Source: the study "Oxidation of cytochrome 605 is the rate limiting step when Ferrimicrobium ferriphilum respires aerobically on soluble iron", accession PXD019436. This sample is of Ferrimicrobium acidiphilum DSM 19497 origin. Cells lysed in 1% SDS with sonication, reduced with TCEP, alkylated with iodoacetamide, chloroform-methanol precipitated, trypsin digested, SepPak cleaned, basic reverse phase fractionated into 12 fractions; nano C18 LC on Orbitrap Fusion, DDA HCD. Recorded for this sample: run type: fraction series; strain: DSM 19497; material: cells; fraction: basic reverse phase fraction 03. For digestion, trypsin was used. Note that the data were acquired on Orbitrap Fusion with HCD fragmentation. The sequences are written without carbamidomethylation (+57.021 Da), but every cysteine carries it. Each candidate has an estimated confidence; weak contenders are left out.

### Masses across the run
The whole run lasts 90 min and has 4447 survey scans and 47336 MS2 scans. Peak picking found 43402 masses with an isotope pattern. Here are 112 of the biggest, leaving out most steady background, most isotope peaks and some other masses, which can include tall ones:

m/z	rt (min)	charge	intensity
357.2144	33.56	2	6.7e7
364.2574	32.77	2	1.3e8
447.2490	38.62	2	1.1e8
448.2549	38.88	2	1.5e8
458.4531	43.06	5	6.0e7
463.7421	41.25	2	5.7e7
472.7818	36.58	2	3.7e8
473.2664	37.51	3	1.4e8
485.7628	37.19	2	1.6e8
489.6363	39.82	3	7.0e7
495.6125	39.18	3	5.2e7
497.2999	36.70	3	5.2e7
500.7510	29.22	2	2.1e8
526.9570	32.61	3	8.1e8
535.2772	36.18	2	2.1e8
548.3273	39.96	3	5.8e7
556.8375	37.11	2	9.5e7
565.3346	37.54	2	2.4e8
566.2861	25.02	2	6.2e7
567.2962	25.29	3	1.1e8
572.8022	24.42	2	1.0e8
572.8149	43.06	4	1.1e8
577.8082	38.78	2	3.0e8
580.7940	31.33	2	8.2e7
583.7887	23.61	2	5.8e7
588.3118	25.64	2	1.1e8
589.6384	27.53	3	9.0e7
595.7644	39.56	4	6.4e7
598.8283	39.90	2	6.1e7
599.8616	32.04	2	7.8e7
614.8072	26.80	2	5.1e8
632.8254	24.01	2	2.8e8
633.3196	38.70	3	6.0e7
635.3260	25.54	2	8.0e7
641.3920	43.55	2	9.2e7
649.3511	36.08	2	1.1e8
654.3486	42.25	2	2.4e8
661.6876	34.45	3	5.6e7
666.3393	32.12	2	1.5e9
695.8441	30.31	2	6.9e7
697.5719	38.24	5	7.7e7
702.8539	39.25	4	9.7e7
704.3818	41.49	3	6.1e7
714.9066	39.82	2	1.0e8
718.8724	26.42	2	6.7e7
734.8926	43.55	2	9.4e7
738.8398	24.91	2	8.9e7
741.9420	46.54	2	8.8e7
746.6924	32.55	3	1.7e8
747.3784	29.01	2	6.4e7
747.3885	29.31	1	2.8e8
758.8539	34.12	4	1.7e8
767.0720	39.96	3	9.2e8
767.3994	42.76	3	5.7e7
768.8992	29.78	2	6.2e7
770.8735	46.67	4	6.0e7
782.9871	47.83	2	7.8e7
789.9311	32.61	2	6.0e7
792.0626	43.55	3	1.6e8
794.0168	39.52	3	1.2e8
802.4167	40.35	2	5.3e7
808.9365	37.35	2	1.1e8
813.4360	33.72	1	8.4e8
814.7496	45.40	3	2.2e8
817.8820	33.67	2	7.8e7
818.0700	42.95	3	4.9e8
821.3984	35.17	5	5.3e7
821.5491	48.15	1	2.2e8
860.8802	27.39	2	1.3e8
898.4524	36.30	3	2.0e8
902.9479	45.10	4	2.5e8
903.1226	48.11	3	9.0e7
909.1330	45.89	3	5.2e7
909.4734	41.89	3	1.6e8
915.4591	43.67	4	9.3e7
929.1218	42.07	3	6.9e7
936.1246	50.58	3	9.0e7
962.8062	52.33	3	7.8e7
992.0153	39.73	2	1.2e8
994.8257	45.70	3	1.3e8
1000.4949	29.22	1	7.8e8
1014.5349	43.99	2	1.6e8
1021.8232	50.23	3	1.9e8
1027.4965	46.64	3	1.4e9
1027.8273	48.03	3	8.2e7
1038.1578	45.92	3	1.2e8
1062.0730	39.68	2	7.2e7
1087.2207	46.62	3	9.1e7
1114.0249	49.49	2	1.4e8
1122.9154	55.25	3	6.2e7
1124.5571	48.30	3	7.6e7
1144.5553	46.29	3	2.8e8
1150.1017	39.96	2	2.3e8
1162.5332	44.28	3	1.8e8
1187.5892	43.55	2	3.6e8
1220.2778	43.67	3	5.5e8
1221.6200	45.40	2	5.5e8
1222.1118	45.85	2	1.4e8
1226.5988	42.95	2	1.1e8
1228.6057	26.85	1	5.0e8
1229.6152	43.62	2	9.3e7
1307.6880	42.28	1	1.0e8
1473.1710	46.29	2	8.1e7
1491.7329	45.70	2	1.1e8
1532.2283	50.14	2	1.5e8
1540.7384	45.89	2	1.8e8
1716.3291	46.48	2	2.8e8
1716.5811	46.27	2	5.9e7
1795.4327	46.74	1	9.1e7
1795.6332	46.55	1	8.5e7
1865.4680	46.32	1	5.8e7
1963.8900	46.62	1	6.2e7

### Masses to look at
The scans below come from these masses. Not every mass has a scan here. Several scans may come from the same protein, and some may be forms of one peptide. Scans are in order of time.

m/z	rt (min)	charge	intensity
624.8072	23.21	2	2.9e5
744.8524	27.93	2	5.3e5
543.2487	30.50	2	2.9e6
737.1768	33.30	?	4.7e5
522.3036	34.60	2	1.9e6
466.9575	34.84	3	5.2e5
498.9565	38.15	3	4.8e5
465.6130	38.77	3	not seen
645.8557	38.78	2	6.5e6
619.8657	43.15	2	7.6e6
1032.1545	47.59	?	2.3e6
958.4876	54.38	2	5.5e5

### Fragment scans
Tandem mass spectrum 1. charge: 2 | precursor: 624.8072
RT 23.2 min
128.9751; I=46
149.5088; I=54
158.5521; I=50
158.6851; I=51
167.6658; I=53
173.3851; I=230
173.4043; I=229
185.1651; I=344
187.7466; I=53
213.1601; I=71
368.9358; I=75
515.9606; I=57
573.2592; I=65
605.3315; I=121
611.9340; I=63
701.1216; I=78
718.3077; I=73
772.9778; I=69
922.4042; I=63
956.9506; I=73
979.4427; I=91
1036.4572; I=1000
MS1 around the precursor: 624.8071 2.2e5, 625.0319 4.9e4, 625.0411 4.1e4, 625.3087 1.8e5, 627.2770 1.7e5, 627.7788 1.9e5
Proposed peptide: VIGGDSDTISER
Confidence in the match: 90%
Source protein: Proteasome subunit alpha 2 (prcA2, A0A0D8FY35)
Annotation: a2+ 185.1651, b2+ 213.1601, y5+ 605.3315, y8+ 922.4042, y9+ 979.4427, y10+ 1036.4572

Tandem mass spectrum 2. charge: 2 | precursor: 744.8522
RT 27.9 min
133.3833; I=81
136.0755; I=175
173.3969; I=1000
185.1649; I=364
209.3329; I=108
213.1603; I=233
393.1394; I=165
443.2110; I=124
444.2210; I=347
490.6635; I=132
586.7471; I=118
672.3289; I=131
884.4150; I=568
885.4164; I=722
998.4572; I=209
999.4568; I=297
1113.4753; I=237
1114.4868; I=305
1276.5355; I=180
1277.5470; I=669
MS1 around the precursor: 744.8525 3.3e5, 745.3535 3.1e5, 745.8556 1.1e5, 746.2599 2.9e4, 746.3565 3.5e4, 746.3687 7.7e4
Proposed peptide: VLYDNPN[Deamidated]EVGPDR
Confidence in the match: 98%
Source protein: Type III pantothenate kinase (coaX, A0A0D8FUN5)
Annotation: immonium Y 136.0755, a2+ 185.1649, b2+ 213.1603, int YDN 393.1394, y4+ 444.2210, y6+ 672.3289, y8+ 884.4150, y9+ 998.4572, y10+ 1113.4753, y10+ isotope 1114.4868, y11+ 1276.5355

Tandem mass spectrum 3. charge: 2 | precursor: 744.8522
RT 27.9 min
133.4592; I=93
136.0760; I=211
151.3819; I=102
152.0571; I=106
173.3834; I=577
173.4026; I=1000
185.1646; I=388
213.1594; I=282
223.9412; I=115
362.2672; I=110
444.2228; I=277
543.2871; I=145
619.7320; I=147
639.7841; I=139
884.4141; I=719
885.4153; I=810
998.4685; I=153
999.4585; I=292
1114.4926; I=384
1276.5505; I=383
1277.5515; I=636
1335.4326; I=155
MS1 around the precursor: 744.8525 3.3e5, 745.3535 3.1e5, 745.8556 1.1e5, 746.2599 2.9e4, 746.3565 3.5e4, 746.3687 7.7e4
Same precursor as scan 2 and at about the same time. Shared peaks include scan 2's b2+, y4+, y8+, y9+ and y11+.
Proposed peptide: VLYDNPN[Deamidated]EVGPDR
Confidence in the match: 85%
Source protein: Type III pantothenate kinase (coaX, A0A0D8FUN5)
Annotation: immonium Y 136.0760, a2+ 185.1646, b2+ 213.1594, y4+ 444.2228, y5+ 543.2871, y8+ 884.4141, y8+ isotope 885.4153, y9+ 998.4685, y11+ 1276.5505

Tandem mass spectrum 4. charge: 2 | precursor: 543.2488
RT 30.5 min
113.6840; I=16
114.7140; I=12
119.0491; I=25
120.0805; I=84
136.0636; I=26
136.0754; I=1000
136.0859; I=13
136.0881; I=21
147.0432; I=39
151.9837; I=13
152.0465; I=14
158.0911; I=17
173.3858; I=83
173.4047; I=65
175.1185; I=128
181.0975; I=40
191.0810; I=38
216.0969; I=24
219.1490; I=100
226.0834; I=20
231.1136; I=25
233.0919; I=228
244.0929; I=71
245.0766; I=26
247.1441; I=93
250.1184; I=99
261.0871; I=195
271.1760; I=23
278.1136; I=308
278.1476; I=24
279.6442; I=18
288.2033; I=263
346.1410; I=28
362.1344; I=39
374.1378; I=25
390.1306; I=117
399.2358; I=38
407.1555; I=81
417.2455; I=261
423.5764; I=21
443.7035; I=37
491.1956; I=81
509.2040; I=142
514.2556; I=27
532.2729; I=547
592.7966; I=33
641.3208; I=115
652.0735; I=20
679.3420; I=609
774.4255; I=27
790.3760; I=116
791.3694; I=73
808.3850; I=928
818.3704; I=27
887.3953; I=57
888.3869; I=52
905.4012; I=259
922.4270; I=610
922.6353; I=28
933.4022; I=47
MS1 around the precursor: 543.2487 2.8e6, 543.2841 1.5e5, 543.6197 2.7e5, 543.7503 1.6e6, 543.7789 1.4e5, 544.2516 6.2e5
Proposed peptide: YNEFDQ[Deamidated]LR
Confidence in the match: 99%
Source protein: Proteasome subunit alpha 2 (prcA2, A0A0D8FY35)
Annotation: immonium F 120.0805, immonium Y 136.0754, y1-NH3+ 158.0911, y1+ 175.1185, int NE-CO 216.0969, int NE-H2O 226.0834, int NE 244.0929, int DQ[Deamidated] 245.0766, a2+ 250.1184, b2-NH3+ 261.0871, y2-NH3+ 271.1760, b2+ 278.1136, y2+ 288.2033, b3-NH3+ 390.1306, y3-H2O+ 399.2358, b3+ 407.1555, y3+ 417.2455, y4+ 532.2729, y5+ 679.3420, y6-H2O+ 790.3760, y6+ 808.3850, y7-NH3+ 905.4012, y7+ 922.4270

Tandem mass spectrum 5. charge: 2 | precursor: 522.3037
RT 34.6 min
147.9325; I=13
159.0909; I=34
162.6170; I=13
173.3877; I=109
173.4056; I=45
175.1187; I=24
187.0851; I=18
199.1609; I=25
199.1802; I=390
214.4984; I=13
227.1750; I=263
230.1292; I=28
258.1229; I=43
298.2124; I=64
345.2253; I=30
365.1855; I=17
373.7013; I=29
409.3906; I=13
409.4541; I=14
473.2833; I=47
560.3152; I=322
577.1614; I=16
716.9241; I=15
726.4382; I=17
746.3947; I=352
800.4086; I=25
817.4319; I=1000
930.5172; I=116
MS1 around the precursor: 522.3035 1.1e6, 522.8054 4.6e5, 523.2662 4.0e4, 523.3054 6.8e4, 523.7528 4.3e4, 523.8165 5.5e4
Proposed peptide: LLAWSQGIR
Confidence in the match: 99%
Source protein: Uncharacterized protein (FEAC_04950, A0A0D8FYR8)
Annotation: immonium W 159.0909, y1+ 175.1187, a2+ 199.1802, b2+ 227.1750, int AW-CO 230.1292, int AW 258.1229, b3+ 298.2124, y3+ 345.2253, y6-NH3++ 365.1855, y6++ 373.7013, y4+ 473.2833, y5+ 560.3152, y6+ 746.3947, y7-NH3+ 800.4086, y7+ 817.4319, y8+ 930.5172

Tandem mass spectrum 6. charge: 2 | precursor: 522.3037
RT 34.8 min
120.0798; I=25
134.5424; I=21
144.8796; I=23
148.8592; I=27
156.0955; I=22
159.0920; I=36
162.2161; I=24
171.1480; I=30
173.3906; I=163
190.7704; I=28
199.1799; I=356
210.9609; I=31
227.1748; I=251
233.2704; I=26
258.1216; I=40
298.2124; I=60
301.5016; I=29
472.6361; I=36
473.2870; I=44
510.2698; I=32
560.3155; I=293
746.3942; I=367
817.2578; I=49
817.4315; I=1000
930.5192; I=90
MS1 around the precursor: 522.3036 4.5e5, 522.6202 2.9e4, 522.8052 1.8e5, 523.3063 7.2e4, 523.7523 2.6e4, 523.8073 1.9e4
Same precursor as scan 5 and at about the same time. Shared peaks include scan 5's b2+, b3+, y4+, y5+, y6+, y7+ and y8+.
Proposed peptide: LLAWSQGIR
Confidence in the match: 99%
Source protein: Uncharacterized protein (FEAC_04950, A0A0D8FYR8)
Annotation: immonium W 159.0920, a2+ 199.1799, b2+ 227.1748, int AW 258.1216, b3+ 298.2124, y4+ 473.2870, y5+ 560.3155, y6+ 746.3942, y7+ 817.4315, y8+ 930.5192

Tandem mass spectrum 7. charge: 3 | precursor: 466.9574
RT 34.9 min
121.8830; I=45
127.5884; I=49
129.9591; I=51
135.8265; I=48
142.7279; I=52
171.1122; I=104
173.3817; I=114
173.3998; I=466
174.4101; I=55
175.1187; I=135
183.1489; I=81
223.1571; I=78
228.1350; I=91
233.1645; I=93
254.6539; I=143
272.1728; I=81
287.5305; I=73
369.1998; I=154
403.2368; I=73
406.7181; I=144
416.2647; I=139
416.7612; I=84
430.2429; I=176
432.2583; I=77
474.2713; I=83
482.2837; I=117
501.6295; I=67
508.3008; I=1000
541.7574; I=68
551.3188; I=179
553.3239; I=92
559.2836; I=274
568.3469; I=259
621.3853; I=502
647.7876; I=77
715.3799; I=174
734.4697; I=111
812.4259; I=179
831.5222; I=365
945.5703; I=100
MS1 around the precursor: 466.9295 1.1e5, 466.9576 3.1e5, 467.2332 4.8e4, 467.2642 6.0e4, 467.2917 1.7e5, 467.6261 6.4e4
Proposed peptide: IGAVLNPIIPVHR
Confidence in the match: 99%
Source protein: Short-chain-fatty-acid--CoA ligase (fadK2, A0A0D8FR44)
Annotation: b2+ 171.1122, y1+ 175.1187, int LN 228.1350, y4++ 254.6539, y7++ 416.2647, y4+ 508.3008, b6-NH3+ 551.3188, b6+ 568.3469, y5+ 621.3853, y6+ 734.4697, y7+ 831.5222, y8+ 945.5703
Likely interfering peptide: IFAALAPGVESAPR, charge 3, m/z 466.93; its peaks: y2+ 272.1728, b4+ 403.2368, y4+ 430.2429, y5+ 559.2836, y7+ 715.3799, y8+ 812.4259

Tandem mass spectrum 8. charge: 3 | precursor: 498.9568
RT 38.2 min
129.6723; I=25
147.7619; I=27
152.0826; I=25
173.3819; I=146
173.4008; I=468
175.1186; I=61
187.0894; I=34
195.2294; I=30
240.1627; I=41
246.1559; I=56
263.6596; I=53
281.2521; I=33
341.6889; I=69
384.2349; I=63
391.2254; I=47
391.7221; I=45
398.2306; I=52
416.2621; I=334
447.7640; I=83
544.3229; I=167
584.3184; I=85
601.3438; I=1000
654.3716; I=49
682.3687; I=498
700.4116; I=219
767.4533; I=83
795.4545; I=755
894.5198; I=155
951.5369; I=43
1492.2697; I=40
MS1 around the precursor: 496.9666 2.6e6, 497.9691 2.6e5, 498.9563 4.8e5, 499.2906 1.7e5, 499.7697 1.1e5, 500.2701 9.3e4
Proposed peptide: WRLPELVGQGIAR
Confidence in the match: 99%
Source protein: 2,3-dehydroadipyl-CoA hydratase (paaF2, A0A0D8FU76)
Annotation: y1+ 175.1186, y2+ 246.1559, b5++ 341.6889, b6++ 398.2306, y4+ 416.2621, b7++ 447.7640, y5+ 544.3229, y6-NH3+ 584.3184, y6+ 601.3438, a5+ 654.3716, b5+ 682.3687, y7+ 700.4116, a6+ 767.4533, b6+ 795.4545, b7+ 894.5198, b8+ 951.5369

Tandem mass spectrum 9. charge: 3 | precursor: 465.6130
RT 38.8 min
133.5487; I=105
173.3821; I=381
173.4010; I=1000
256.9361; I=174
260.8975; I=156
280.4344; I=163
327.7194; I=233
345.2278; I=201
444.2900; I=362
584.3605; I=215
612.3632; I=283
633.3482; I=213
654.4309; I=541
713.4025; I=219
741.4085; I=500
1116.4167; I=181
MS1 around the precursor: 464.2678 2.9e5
Proposed peptide: RWLGVEPLVLGR
Confidence in the match: 90%
Source protein: Type III pantothenate kinase (coaX, A0A0D8FUN5)
Annotation: y6++ 327.7194, y3+ 345.2278, y4+ 444.2900, b5+ 612.3632, y6+ 654.4309, b6+ 741.4085

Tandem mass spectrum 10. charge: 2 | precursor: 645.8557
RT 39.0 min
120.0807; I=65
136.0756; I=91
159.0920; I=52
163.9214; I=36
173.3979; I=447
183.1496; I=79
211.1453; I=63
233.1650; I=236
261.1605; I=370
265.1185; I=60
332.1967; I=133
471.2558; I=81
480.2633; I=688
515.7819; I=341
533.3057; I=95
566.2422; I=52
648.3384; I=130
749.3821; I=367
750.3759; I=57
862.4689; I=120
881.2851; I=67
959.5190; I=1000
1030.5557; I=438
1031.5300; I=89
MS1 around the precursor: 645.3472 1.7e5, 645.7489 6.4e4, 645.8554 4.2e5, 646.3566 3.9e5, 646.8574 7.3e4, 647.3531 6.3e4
Proposed peptide: LFAPLTDLSSAR
Confidence in the match: 99%
Source protein: Putative multidrug export ATP-binding/permease protein (FEAC_07500, A0A0D8FXD9)
Annotation: immonium F 120.0807, int PL-CO 183.1496, int PL 211.1453, a2+ 233.1650, b2+ 261.1605, b3+ 332.1967, y9-H2O++ 471.2558, y9++ 480.2633, y10++ 515.7819, y5+ 533.3057, y6+ 648.3384, y7+ 749.3821, y8+ 862.4689, y9+ 959.5190, y10+ 1030.5557

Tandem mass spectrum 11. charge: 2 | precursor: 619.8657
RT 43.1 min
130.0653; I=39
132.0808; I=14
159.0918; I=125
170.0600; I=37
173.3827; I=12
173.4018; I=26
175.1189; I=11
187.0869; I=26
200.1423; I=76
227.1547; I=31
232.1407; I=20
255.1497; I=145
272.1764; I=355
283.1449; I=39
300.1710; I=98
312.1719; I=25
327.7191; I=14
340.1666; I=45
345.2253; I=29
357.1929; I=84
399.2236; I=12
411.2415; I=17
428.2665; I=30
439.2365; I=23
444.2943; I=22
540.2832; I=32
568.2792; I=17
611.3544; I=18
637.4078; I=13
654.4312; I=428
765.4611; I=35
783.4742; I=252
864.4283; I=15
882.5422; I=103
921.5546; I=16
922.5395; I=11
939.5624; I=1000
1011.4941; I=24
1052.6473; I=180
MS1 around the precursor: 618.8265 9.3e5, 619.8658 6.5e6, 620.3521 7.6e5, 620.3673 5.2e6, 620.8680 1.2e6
Compared with scan 9, this peptide measures about 156.10 Da lighter. Recurring here: that scan's y3+, y4+, y6+ and y6++.
Proposed peptide: WLGVEPLVLGR
Confidence in the match: 99%
Source protein: Type III pantothenate kinase (coaX, A0A0D8FUN5)
Annotation: immonium W 159.0918, y1+ 175.1189, y2+ 232.1407, a2+ 272.1764, b2+ 300.1710, y6++ 327.7191, y3+ 345.2253, b3+ 357.1929, int LGVE 399.2236, y4+ 444.2943, prec-NH3++ 611.3544, y6-NH3+ 637.4078, y6+ 654.4312, y7-H2O+ 765.4611, y7+ 783.4742, y8+ 882.5422, y9-H2O+ 921.5546, y9-NH3+ 922.5395, y9+ 939.5624, y10+ 1052.6473

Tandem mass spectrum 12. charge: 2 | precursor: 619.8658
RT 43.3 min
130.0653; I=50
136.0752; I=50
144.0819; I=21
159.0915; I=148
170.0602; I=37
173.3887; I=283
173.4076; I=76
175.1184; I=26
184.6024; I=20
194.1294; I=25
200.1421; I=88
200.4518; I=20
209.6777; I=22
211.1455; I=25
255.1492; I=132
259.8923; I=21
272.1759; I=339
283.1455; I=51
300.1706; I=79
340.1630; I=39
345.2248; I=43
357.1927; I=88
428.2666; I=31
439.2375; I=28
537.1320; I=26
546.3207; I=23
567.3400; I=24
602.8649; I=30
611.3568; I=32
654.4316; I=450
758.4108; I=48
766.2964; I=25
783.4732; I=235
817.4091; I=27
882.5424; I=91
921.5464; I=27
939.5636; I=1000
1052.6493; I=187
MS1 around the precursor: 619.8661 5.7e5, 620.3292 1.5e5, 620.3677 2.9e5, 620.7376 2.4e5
Same precursor as scan 11 and at about the same time. Shared peaks include scan 11's b3+, y1+, y3+, y6+, y7+, y8+, y9+ and y10+.
Proposed peptide: WLGVEPLVLGR
Confidence in the match: 99%
Source protein: Type III pantothenate kinase (coaX, A0A0D8FUN5)
Annotation: immonium W 159.0915, y1+ 175.1184, int PL 211.1455, a2+ 272.1759, b2+ 300.1706, y3+ 345.2248, b3+ 357.1927, prec-NH3++ 611.3568, y6+ 654.4316, y7+ 783.4732, y8+ 882.5424, y9-H2O+ 921.5464, y9+ 939.5636, y10+ 1052.6493

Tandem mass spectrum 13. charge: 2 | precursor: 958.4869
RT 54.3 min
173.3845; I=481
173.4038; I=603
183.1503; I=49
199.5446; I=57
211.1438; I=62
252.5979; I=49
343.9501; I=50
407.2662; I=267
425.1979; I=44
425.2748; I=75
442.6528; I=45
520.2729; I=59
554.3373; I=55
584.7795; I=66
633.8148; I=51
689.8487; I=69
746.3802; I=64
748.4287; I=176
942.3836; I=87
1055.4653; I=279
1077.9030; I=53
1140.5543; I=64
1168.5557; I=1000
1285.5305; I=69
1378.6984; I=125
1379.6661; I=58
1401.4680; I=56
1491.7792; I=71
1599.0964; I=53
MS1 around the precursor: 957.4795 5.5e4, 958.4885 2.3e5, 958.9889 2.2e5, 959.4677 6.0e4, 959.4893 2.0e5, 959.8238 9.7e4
Proposed peptide: HGGLMADEMIIPILTFAS
Confidence in the match: 90%
Source protein: Type I phosphodiesterase / nucleotide pyrophosphatase (FEAC_21070, A0A0D8FS77)
Annotation: int IP-CO 183.1503, int IP 211.1438, y4+ 425.1979, int PILT 425.2748, y5-H2O+ 520.2729, b11++ 584.7795, b13++ 689.8487, b14++ 746.3802, y7+ 748.4287, b9+ 942.3836, b10+ 1055.4653, a11+ 1140.5543, b11+ 1168.5557, b13+ 1378.6984, b14+ 1491.7792

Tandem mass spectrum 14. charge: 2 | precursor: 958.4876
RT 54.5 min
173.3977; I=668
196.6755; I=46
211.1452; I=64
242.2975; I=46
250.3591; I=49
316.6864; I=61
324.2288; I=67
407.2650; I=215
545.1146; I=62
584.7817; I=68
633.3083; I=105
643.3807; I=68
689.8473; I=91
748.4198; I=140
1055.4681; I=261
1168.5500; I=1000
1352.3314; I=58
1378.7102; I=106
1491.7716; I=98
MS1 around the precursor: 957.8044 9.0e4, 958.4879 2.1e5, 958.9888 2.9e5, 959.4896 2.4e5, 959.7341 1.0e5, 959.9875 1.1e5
Same precursor as scan 13 and at about the same time. Shared peaks include scan 13's b10+, b11+, b11++, b13+, b13++, b14+ and y7+.
Proposed peptide: HGGLMADEMIIPILTFAS
Confidence in the match: 90%
Source protein: Type I phosphodiesterase / nucleotide pyrophosphatase (FEAC_21070, A0A0D8FS77)
Annotation: int IP 211.1452, int IIP 324.2288, b11++ 584.7817, b12++ 633.3083, int PILTFA 643.3807, b13++ 689.8473, y7+ 748.4198, b10+ 1055.4681, b11+ 1168.5500, b13+ 1378.7102, b14+ 1491.7716

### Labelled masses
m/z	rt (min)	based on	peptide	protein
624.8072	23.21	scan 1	VIGGDSDTISER	prcA2
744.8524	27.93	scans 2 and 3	VLYDNPN[Deamidated]EVGPDR	coaX
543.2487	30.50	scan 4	YNEFDQ[Deamidated]LR	prcA2
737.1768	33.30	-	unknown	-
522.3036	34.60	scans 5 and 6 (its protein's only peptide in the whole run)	LLAWSQGIR	Uncharacterized protein (A0A0D8FYR8) (rests on one peptide)
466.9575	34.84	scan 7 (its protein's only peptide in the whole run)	IGAVLNPIIPVHR	fadK2 (rests on one peptide)
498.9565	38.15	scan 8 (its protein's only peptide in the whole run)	WRLPELVGQGIAR	paaF2 (rests on one peptide)
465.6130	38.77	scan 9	RWLGVEPLVLGR	coaX
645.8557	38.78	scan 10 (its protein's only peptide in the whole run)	LFAPLTDLSSAR	Putative multidrug export ATP-binding/permease protein (A0A0D8FXD9) (rests on one peptide)
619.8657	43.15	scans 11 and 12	WLGVEPLVLGR	coaX
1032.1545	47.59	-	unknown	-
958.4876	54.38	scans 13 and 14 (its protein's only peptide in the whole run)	HGGLMADEMIIPILTFAS	Type I phosphodiesterase / nucleotide pyrophosphatase (A0A0D8FS77) (rests on one peptide)

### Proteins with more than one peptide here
- Scans 1 and 4: 2 peptides of Proteasome subunit alpha 2 (prcA2, A0A0D8FY35). These scans cover residues 68-75 and 153-164 of its 228 residues.
- Scans 2, 3, 9, 11 and 12: 3 peptides of Type III pantothenate kinase (coaX, A0A0D8FUN5). These scans cover residues 93-104 and 112-124 of its 277 residues.